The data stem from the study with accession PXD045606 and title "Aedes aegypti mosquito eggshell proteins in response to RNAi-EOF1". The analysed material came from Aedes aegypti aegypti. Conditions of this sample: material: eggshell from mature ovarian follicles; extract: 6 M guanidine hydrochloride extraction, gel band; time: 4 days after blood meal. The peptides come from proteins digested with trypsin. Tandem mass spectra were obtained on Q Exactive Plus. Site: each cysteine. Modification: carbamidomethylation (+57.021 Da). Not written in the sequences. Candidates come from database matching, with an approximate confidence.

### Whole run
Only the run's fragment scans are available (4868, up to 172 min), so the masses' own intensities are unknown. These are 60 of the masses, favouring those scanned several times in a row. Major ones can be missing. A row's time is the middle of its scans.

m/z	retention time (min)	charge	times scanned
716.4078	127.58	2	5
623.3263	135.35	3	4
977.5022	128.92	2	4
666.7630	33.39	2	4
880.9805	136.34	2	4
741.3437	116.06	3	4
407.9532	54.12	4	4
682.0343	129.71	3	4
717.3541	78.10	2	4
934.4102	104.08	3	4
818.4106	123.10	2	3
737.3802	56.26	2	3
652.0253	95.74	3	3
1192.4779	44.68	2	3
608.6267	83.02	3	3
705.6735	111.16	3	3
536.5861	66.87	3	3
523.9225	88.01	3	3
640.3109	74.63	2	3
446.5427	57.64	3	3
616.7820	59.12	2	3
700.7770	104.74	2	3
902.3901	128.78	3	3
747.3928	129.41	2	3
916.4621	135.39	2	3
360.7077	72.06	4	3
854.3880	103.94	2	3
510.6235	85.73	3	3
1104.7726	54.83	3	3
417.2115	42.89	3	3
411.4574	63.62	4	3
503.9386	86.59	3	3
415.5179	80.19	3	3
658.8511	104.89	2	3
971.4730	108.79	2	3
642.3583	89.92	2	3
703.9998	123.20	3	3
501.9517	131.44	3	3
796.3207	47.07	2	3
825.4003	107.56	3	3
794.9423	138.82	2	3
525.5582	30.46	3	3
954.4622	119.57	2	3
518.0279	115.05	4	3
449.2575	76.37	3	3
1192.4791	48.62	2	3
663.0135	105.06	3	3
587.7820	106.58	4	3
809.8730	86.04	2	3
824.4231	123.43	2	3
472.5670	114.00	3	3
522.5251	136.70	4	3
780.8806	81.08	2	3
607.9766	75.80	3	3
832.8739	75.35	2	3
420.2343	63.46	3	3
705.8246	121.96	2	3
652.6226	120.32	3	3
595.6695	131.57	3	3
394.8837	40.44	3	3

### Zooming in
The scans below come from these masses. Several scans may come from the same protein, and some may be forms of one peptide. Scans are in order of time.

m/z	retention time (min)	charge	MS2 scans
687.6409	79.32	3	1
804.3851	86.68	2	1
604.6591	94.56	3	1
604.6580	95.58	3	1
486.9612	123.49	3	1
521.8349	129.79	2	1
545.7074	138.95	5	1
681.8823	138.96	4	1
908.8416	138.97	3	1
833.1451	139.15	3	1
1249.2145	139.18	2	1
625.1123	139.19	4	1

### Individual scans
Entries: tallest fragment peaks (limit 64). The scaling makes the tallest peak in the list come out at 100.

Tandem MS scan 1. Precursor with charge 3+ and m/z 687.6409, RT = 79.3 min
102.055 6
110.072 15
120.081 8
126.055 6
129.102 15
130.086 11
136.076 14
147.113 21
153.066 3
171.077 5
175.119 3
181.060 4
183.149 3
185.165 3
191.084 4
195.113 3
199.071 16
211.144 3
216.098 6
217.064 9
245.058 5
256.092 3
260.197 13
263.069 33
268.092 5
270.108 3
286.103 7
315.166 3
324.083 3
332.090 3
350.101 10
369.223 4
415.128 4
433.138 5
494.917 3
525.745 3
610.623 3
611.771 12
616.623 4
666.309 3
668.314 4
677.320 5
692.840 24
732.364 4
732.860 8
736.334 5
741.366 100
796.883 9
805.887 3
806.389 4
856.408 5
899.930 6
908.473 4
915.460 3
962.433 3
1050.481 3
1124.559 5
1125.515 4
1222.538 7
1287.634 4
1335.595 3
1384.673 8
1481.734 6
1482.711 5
Proposed sequence: M[Oxidation]DSTEPPYSESRFEEIK (0.99)
From: Elongation factor 1-alpha (AaeL_AAEL017096, J9HRZ0)
Identified fragments: y1 +K = 147.113, y2 +I = 260.197, y9 = 1124.559, y11 +PY = 1384.673, y11++ = 692.840, y12 +P = 1481.734, y12++ = 741.366, y13++ +E = 805.887, y14++ +T = 856.408, y15++ +S = 899.930, b2 +M[Oxidation]D = 263.069, b3 +S = 350.101, y1-H2O = 129.102, y1-NH3 = 130.086, y12-H2O++ = 732.364, y12-NH3++ = 732.860, y13-H2O++ = 796.883, b2-CH4SO = 199.071, b2-H2O = 245.058, b3-CH4SO = 286.103, b3-H2O = 332.090, b4-H2O = 433.138, p-CH4SO+++ = 666.309, internal PP = 195.113, imm(E) = 102.055, imm(F) = 120.081, imm(Y) = 136.076, y13++ isotope = 806.389

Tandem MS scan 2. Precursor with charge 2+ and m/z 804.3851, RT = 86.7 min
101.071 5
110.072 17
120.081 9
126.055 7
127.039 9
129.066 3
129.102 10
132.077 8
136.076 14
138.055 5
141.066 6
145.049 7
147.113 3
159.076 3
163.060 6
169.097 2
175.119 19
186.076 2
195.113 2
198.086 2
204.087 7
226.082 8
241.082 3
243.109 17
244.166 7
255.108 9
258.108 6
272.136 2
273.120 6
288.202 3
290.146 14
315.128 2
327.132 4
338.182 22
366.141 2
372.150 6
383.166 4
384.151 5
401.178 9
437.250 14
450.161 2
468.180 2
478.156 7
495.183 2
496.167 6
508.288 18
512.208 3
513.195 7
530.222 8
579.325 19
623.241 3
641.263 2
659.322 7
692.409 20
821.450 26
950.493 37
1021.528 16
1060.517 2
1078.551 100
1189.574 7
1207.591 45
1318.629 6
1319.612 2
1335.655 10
Proposed sequence: GTNQEGAEELAAVYR (0.99)
From: glutathione transferase (GSTE4, Q170D1)
Identified fragments: y1 +R = 175.119, y2 +Y = 338.182, y3 +V = 437.250, y4 +A = 508.288, y5 +A = 579.325, y6 +L = 692.409, y7 +E = 821.450, y8 +E = 950.493, y9 +A = 1021.528, y10 +G = 1078.551, y11 +E = 1207.591, y12 +Q = 1335.655, b2 +GT = 159.076, b3 +N = 273.120, b4 +Q = 401.178, b5 +E = 530.222, y11-H2O = 1189.574, y12-NH3 = 1318.629, y12-H2O++ = 659.322, b2-H2O = 141.066, b3-H2O = 255.108, b4-H2O = 383.166, b4-NH3 = 384.151, b5-H2O = 512.208, b5-NH3 = 513.195, internal GA = 129.066, internal NQ = 243.109, internal QE = 258.108, internal QEG = 315.128, internal NQE = 372.150, imm(Q) = 101.071, imm(Y) = 136.076

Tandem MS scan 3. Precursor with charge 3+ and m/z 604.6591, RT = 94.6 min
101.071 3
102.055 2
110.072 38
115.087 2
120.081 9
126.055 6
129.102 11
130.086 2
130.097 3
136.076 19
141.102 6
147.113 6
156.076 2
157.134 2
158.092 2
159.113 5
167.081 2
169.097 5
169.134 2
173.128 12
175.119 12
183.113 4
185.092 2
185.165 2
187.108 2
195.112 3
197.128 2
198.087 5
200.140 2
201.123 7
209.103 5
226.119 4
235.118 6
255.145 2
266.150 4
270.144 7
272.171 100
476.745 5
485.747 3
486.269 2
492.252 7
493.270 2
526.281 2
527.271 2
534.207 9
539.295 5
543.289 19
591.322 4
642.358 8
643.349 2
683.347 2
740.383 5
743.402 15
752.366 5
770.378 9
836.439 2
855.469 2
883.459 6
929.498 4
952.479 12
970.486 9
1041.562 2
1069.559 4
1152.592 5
Proposed sequence: GRLPDGSSLSVTVGVDPR (0.99)
From: AAEL003094-PA (AaeL_AAEL003094, Q17GD8)
Identified fragments: y1 +R = 175.119, y2 +P = 272.171, y4 +VD = 486.269, y5 +G = 543.289, y6 +V = 642.358, y7 +T = 743.402, y9 +SV = 929.498, b5 = 539.295, b7 +GS = 683.347, b8 +S = 770.378, b9 +L = 883.459, b10 +S = 970.486, b10++ = 485.747, b11 +V = 1069.559, y1-NH3 = 158.092, y2-NH3 = 255.145, b8-H2O = 752.366, b10-H2O = 952.479, b10-H2O++ = 476.745, b11-H2O++ = 526.281, b12-H2O = 1152.592, a9 = 855.469, a11 = 1041.562, internal SV-CO = 159.113, internal SV-H2O = 169.097, internal SL-CO = 173.128, internal SL-H2O = 183.113, internal SV = 187.108, internal SL = 201.123

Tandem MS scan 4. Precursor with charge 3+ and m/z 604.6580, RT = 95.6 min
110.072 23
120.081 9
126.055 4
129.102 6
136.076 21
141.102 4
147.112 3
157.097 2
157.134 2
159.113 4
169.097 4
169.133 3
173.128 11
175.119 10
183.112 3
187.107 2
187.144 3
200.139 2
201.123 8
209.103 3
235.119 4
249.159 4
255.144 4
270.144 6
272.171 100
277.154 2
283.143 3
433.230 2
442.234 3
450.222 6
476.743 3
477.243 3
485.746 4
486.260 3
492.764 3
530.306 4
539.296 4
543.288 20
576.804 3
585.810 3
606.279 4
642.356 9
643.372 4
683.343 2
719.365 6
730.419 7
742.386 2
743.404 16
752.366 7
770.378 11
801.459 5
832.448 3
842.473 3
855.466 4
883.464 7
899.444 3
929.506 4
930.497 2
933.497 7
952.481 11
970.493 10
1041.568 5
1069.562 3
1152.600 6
Same precursor as scan 3. The peaks in common include that scan's b10++, b11, y1, y2, y5, y6, y7 and y9.
Proposed sequence: GRLPDGSSLSVTVGVDPR (0.99)
From: AAEL003094-PA (AaeL_AAEL003094, Q17GD8)
Identified fragments: y1 +R = 175.119, y2 +P = 272.171, y5 +GVD = 543.288, y6 +V = 642.356, y7 +T = 743.404, y8 +V = 842.473, y9 +S = 929.506, b5 = 539.296, b7 +GS = 683.343, b8 +S = 770.378, b9 +L = 883.464, b9++ = 442.234, b10 +S = 970.493, b10++ = 485.746, b11 +V = 1069.562, b12++ +T = 585.810, y2-NH3 = 255.144, b8-H2O = 752.366, b9-H2O++ = 433.230, b10-H2O = 952.481, b10-H2O++ = 476.743, b12-H2O = 1152.600, b12-H2O++ = 576.804, a8 = 742.386, a9 = 855.466, a11 = 1041.568, internal VG-CO = 129.102, internal VG = 157.097, internal SV-CO = 159.113, internal SV-H2O = 169.097, internal SL-CO = 173.128, internal SL-H2O = 183.112, internal SV = 187.107, internal SL = 201.123, b10-H2O++ isotope = 477.243

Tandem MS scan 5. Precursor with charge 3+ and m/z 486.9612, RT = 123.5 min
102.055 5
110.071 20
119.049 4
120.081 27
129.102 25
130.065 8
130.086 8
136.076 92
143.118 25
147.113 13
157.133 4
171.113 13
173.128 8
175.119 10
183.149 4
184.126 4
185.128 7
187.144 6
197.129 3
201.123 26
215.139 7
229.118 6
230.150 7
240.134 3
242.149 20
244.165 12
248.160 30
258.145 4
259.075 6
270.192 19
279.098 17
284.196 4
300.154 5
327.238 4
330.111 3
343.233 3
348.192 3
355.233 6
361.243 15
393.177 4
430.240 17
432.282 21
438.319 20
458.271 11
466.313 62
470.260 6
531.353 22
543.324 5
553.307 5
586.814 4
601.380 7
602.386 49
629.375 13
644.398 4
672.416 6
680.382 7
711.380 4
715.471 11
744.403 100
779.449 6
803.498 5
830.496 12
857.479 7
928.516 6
Proposed sequence: RLPVYDIAVAITK (0.99)
From: Peptidase M12B domain-containing protein (5568400, A0A6I8TJT0)
Identified fragments: y1 +K = 147.113, y2 +T = 248.160, y3 +I = 361.243, y4 +A = 432.282, y5 +V = 531.353, y6 +A = 602.386, y7 +I = 715.471, y8 +D = 830.496, b2 +RL = 270.192, b3++ +P = 184.126, b4 +V = 466.313, b5 +Y = 629.375, b6 +D = 744.403, b7 +I = 857.479, b8 +A = 928.516, y1-H2O = 129.102, y1-NH3 = 130.086, y2-H2O = 230.150, y3-H2O = 343.233, b3-H2O++ = 175.119, a4 = 438.319, a5 = 601.380, internal AV-CO = 143.118, internal IA-CO = 157.133, internal AV = 171.113, internal IA = 185.128, internal IT-CO = 187.144, internal PV = 197.129, internal DI-CO = 201.123, internal IT = 215.139, internal DI = 229.118, internal AVA = 242.149, internal YD = 279.098, internal IAV = 284.196, internal DIA = 300.154, internal IAVA = 355.233, imm(Y) = 136.076

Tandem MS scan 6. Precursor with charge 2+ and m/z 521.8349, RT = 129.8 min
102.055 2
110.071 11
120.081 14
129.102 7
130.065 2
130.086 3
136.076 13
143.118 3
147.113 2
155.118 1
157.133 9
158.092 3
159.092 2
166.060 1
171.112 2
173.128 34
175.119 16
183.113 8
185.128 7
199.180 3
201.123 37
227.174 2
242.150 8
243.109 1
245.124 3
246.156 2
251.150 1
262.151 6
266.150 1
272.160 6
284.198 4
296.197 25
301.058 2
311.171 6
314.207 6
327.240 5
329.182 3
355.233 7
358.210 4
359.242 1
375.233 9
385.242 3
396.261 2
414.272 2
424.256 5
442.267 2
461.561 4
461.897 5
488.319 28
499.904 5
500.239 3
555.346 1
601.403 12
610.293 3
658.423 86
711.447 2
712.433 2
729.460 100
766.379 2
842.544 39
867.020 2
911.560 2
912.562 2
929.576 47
Proposed sequence: ISIAGIIISR (0.99)
From: Peptidase M12B domain-containing protein (5568400, A0A6I8TJT0)
Identified fragments: y1 +R = 175.119, y2 +S = 262.151, y3 +I = 375.233, y4 +I = 488.319, y5 +I = 601.403, y6 +G = 658.423, y7 +A = 729.460, y8 +I = 842.544, y9 +S = 929.576, b2 +IS = 201.123, b3 +I = 314.207, b4 +A = 385.242, b5 +G = 442.267, b6 +I = 555.346, y1-NH3 = 158.092, y2-NH3 = 245.124, y3-NH3 = 358.210, y7-H2O = 711.447, y7-NH3 = 712.433, y9-H2O = 911.560, b2-H2O = 183.113, b3-H2O = 296.197, b5-H2O = 424.256, a2 = 173.128, a5 = 414.272, internal GI-CO = 143.118, internal IA-CO = 157.133, internal GI = 171.112, internal IA = 185.128, internal II-CO = 199.180, internal II = 227.174, internal IAG = 242.150, internal SIA = 272.160, internal GII = 284.198, internal SIAG = 329.182, internal IAGI = 355.233

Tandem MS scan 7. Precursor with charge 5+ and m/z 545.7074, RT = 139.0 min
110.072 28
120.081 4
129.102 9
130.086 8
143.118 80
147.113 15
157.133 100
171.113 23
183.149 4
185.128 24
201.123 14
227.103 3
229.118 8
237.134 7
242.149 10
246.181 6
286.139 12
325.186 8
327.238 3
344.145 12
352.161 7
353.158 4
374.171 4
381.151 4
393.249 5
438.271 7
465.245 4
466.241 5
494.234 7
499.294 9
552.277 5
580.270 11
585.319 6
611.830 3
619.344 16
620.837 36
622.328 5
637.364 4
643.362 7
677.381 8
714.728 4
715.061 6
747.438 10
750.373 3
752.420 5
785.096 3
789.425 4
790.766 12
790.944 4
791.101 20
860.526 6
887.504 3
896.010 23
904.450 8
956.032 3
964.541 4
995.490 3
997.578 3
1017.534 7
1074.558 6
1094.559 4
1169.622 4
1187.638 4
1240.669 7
Proposed sequence: AIGLDLDVHPINLIAGDHLKPEFVK (0.99)
From: glutathione transferase (GSTE4, Q170D1)
Identified fragments: y1 +K = 147.113, y2 +V = 246.181, y3 +F = 393.249, y5 +PE = 619.344, y6 +K = 747.438, y7 +L = 860.526, y8 +H = 997.578, y8++ = 499.294, y10 +GD = 1169.622, y10++ = 585.319, y11 +A = 1240.669, y11++ = 620.837, y12++ +I = 677.381, y14++ +NL = 790.944, y16++ +PI = 896.010, y17++ +H = 964.541, y17+++ = 643.362, y19+++ +DV = 714.728, y20+++ +L = 752.420, y21+++ +D = 790.766, b2 +AI = 185.128, b3 +G = 242.149, y1-H2O = 129.102, y1-NH3 = 130.086, y11-H2O++ = 611.830, y16-NH3++ = 887.504, y17-NH3++ = 956.032, a2 = 157.133, internal IG-CO = 143.118, internal IG = 171.113, internal LD-CO = 201.123, internal PE = 227.103, internal LD = 229.118, internal VH = 237.134, internal GLD = 286.139, internal PIN = 325.186, internal DLD = 344.145, internal DVH = 352.161, internal PEF = 374.171, internal AGDH = 381.151, internal PINL = 438.271, internal LDVH = 465.245, imm(H) = 110.072, imm(F) = 120.081, y19+++ isotope = 715.061, y21+++ isotope = 791.101

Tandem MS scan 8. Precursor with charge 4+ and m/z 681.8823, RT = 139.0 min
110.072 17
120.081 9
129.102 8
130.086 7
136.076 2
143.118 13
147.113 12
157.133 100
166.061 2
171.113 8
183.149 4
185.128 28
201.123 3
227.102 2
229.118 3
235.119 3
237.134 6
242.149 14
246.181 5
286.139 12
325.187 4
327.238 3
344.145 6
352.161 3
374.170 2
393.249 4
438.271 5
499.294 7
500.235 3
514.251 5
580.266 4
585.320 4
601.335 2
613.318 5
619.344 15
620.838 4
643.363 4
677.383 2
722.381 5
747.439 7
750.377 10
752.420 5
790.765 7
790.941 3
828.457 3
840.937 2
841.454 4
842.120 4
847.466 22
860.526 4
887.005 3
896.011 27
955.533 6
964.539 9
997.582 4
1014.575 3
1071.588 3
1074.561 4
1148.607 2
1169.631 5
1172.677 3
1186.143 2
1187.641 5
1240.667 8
Same neutral mass as scan 7, in a different charge state and at about the same time. The peaks in common include scan 7's y11++, y12++, y14++, y16++, y17++, y17+++, y20+++ and y21+++.
Proposed sequence: AIGLDLDVHPINLIAGDHLKPEFVK (0.99)
From: glutathione transferase (GSTE4, Q170D1)
Identified fragments: y1 +K = 147.113, y2 +V = 246.181, y3 +F = 393.249, y5 +PE = 619.344, y6 +K = 747.439, y7 +L = 860.526, y8 +H = 997.582, y8++ = 499.294, y10 +GD = 1169.631, y10++ = 585.320, y11 +A = 1240.667, y11++ = 620.838, y12++ +I = 677.383, y14++ +NL = 790.941, y16++ +PI = 896.011, y17++ +H = 964.539, y17+++ = 643.363, y19++ +DV = 1071.588, y20+++ +L = 752.420, y21+++ +D = 790.765, y22+++ +L = 828.457, y23+++ +G = 847.466, b2 +AI = 185.128, b3 +G = 242.149, y1-H2O = 129.102, y1-NH3 = 130.086, y5-H2O = 601.335, y16-H2O++ = 887.005, y17-H2O++ = 955.533, a2 = 157.133, internal IG-CO = 143.118, internal IG = 171.113, internal LD-CO = 201.123, internal PE = 227.102, internal LD = 229.118, internal HP = 235.119, internal VH = 237.134, internal GLD = 286.139, internal PIN = 325.187, internal DLD = 344.145, internal DVH = 352.161, internal PEF = 374.170, internal PINL = 438.271, imm(H) = 110.072, imm(F) = 120.081

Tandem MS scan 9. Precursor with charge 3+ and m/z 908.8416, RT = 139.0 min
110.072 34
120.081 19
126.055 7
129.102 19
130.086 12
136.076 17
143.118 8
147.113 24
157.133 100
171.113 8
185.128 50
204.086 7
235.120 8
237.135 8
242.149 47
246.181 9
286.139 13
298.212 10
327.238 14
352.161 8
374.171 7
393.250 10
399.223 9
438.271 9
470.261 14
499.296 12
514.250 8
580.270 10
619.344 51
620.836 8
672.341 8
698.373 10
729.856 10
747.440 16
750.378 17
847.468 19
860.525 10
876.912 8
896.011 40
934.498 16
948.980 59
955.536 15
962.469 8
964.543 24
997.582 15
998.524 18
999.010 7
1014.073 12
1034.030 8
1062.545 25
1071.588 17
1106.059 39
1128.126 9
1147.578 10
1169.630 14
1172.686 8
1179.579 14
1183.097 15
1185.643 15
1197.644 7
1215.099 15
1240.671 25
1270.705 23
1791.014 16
Same neutral mass as scan 7, at another charge and at about the same time. The peaks in common include that scan's y7, y8, y8++, y10, y11, y11++, y16++ and y17++.
Proposed sequence: AIGLDLDVHPINLIAGDHLKPEFVK (0.99)
From: glutathione transferase (GSTE4, Q170D1)
Identified fragments: y1 +K = 147.113, y2 +V = 246.181, y3 +F = 393.250, y5 +PE = 619.344, y6 +K = 747.440, y7 +L = 860.525, y8 +H = 997.582, y8++ = 499.296, y10 +GD = 1169.630, y11 +A = 1240.671, y11++ = 620.836, y16 = 1791.014, y16++ = 896.011, y17++ +H = 964.543, y18++ +V = 1014.073, y19++ +D = 1071.588, y20++ +L = 1128.126, y21++ +D = 1185.643, y23++ +GL = 1270.705, y23+++ = 847.468, b2 +AI = 185.128, b3 +G = 242.149, b5 +LD = 470.261, b7 +LD = 698.373, b9 +VH = 934.498, y1-H2O = 129.102, y1-NH3 = 130.086, y17-H2O++ = 955.536, a2 = 157.133, internal IG-CO = 143.118, internal IG = 171.113, internal HP = 235.120, internal VH = 237.135, internal GLD = 286.139, internal LIA = 298.212, internal DVH = 352.161, internal PEF = 374.171, internal IGLD = 399.223, internal PINL = 438.271, imm(H) = 110.072, imm(F) = 120.081

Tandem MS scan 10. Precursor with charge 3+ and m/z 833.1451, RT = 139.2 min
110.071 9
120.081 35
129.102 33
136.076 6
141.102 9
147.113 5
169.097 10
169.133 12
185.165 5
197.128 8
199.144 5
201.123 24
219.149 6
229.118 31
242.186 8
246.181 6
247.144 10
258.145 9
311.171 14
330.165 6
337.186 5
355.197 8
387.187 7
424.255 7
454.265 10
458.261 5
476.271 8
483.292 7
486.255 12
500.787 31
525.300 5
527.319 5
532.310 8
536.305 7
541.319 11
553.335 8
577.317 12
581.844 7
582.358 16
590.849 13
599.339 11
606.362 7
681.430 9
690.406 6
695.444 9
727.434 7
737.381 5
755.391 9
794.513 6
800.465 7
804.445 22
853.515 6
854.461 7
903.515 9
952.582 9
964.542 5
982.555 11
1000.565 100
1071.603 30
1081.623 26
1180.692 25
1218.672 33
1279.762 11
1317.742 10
Proposed sequence: VETGVLKPGTVVVFAPVNLTTEVK (0.99)
From: Elongation factor 1-alpha (AaeL_AAEL017096, J9HRZ0)
Identified fragments: y1 +K = 147.113, y2 +V = 246.181, y4 +TE = 476.271, y5 +T = 577.317, y6 +L = 690.406, y7 +N = 804.445, y8 +V = 903.515, y9 +P = 1000.565, y9++ = 500.787, y10 +A = 1071.603, y10++ = 536.305, y11 +F = 1218.672, y12 +V = 1317.742, b2 +VE = 229.118, b3 +T = 330.165, b4 +G = 387.187, b5 +V = 486.255, b6 +L = 599.339, b7 +K = 727.434, b10 +PGT = 982.555, b11 +V = 1081.623, b11++ = 541.319, b12 +V = 1180.692, b12++ = 590.849, b13 +V = 1279.762, y1-H2O = 129.102, y4-H2O = 458.261, b10-H2O = 964.542, b11-H2O++ = 532.310, b12-H2O++ = 581.844, a2 = 201.123, internal AP-CO = 141.102, internal AP = 169.097, internal PV-CO = 169.133, internal PV = 197.128, internal VV = 199.144, internal VF-CO = 219.149, internal LK = 242.186, internal VF = 247.144, internal TGV = 258.145, internal PVN = 311.171, internal PGTV = 355.197, internal PVNL = 424.255, internal PGTVV = 454.265, internal PVNLT = 525.300, internal PGTVVV = 553.335, imm(F) = 120.081

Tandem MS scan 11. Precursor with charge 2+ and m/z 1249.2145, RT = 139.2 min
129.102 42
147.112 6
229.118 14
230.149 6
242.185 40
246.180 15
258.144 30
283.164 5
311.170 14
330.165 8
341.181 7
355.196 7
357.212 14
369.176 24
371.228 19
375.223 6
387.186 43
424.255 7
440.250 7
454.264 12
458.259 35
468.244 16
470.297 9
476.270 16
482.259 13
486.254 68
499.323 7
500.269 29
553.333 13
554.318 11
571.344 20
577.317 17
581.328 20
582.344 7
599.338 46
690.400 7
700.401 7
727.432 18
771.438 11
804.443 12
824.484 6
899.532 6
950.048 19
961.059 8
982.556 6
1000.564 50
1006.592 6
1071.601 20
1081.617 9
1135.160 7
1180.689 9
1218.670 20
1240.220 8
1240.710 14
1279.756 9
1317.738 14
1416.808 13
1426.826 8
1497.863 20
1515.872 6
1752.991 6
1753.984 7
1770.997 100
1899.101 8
Same neutral mass as scan 10, in a different charge state and at about the same time. The peaks in common include scan 10's y4, y5, y6, y7, y9, y10, y11 and y12.
Proposed sequence: VETGVLKPGTVVVFAPVNLTTEVK (0.99)
From: Elongation factor 1-alpha (AaeL_AAEL017096, J9HRZ0)
Identified fragments: y1 +K = 147.112, y2 +V = 246.180, y3 +E = 375.223, y4 +T = 476.270, y5 +T = 577.317, y6 +L = 690.400, y7 +N = 804.443, y9 +PV = 1000.564, y10 +A = 1071.601, y11 +F = 1218.670, y12 +V = 1317.738, y13 +V = 1416.808, y14 +V = 1515.872, y17 +PGT = 1770.997, y18 +K = 1899.101, y18++ = 950.048, y19++ +L = 1006.592, y22++ +TGV = 1135.160, b2 +VE = 229.118, b3 +T = 330.165, b4 +G = 387.186, b5 +V = 486.254, b6 +L = 599.338, b7 +K = 727.432, b8 +P = 824.484, b10 +GT = 982.556, b11 +V = 1081.617, b12 +V = 1180.689, b13 +V = 1279.756, b14 +F = 1426.826, b15 +A = 1497.863, b19++ = 961.059, y1-H2O = 129.102, y3-H2O = 357.212, y4-H2O = 458.259, y17-H2O = 1752.991, b4-H2O = 369.176, b5-H2O = 468.244, b6-H2O = 581.328, a6 = 571.344, p-NH3++ = 1240.710, internal LK = 242.185, internal TGV = 258.144, internal PVN = 311.170, internal PGTV = 355.196, internal TGVL = 371.228, internal PVNL = 424.255, internal PGTVV = 454.264, internal PGTVVV = 553.333, y17-H2O isotope = 1753.984

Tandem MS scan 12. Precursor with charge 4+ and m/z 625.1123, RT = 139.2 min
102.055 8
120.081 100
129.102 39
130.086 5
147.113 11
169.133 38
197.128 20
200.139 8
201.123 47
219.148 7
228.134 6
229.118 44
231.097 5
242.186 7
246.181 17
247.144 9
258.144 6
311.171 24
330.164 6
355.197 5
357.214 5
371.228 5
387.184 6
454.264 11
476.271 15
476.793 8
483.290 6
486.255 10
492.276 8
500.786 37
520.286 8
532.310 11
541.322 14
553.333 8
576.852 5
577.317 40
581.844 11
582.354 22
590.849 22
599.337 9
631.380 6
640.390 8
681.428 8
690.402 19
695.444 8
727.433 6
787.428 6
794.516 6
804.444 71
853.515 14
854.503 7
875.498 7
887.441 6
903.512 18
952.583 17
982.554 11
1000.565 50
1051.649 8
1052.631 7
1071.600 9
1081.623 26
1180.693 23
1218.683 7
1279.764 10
The same neutral mass as scan 11, in a different charge state and at about the same time. The peaks in common include that scan's y1, y2, y4, y5, y6, y7, y9 and y10.
Proposed sequence: VETGVLKPGTVVVFAPVNLTTEVK (0.99)
From: Elongation factor 1-alpha (AaeL_AAEL017096, J9HRZ0)
Identified fragments: y1 +K = 147.113, y2 +V = 246.181, y4 +TE = 476.271, y5 +T = 577.317, y6 +L = 690.402, y7 +N = 804.444, y8 +V = 903.512, y9 +P = 1000.565, y9++ = 500.786, y10 +A = 1071.600, b2 +VE = 229.118, b3 +T = 330.164, b4 +G = 387.184, b5 +V = 486.255, b6 +L = 599.337, b7 +K = 727.433, b10 +PGT = 982.554, b11 +V = 1081.623, b12 +V = 1180.693, b12++ = 590.849, b13 +V = 1279.764, b13++ = 640.390, y1-H2O = 129.102, y1-NH3 = 130.086, y3-H2O = 357.214, y9-NH3++ = 492.276, b11-H2O++ = 532.310, b12-H2O++ = 581.844, b13-H2O++ = 631.380, a2 = 201.123, internal PV-CO = 169.133, internal PV = 197.128, internal NL-CO = 200.139, internal VF-CO = 219.148, internal NL = 228.134, internal ET = 231.097, internal LK = 242.186, internal VF = 247.144, internal TGV = 258.144, internal PVN = 311.171, internal PGTV = 355.197, internal TGVL = 371.228, internal PGTVV = 454.264, internal PGTVVV = 553.333, imm(E) = 102.055, imm(F) = 120.081

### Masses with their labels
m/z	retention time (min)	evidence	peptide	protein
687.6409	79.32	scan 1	M[Oxidation]DSTEPPYSESRFEEIK	Elongation factor 1-alpha (J9HRZ0)
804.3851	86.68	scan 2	GTNQEGAEELAAVYR	GSTE4
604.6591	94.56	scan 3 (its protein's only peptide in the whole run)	GRLPDGSSLSVTVGVDPR	AAEL003094-PA (Q17GD8) (rests on one peptide)
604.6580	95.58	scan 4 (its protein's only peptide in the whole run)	GRLPDGSSLSVTVGVDPR	AAEL003094-PA (Q17GD8) (rests on one peptide)
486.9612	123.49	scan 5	RLPVYDIAVAITK	Peptidase M12B domain-containing protein (A0A6I8TJT0)
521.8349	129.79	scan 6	ISIAGIIISR	Peptidase M12B domain-containing protein (A0A6I8TJT0)
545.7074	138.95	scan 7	AIGLDLDVHPINLIAGDHLKPEFVK	GSTE4
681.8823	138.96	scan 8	AIGLDLDVHPINLIAGDHLKPEFVK	GSTE4
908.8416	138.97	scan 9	AIGLDLDVHPINLIAGDHLKPEFVK	GSTE4
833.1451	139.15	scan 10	VETGVLKPGTVVVFAPVNLTTEVK	Elongation factor 1-alpha (J9HRZ0)
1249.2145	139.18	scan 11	VETGVLKPGTVVVFAPVNLTTEVK	Elongation factor 1-alpha (J9HRZ0)
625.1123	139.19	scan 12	VETGVLKPGTVVVFAPVNLTTEVK	Elongation factor 1-alpha (J9HRZ0)

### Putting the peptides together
- Scans 1, 10, 11 and 12: 2 peptides of Elongation factor 1-alpha (AaeL_AAEL017096, J9HRZ0). These scans cover residues 155-171 and 267-290 of its 463 residues.
- Scans 2, 7, 8 and 9: 2 peptides of glutathione transferase (GSTE4, Q170D1). These scans cover residues 24-48 and 199-213 of its 224 residues.
- Scans 5 and 6: 2 peptides of Peptidase M12B domain-containing protein (5568400, A0A6I8TJT0). These scans cover residues 393-402 and 438-450 of its 780 residues.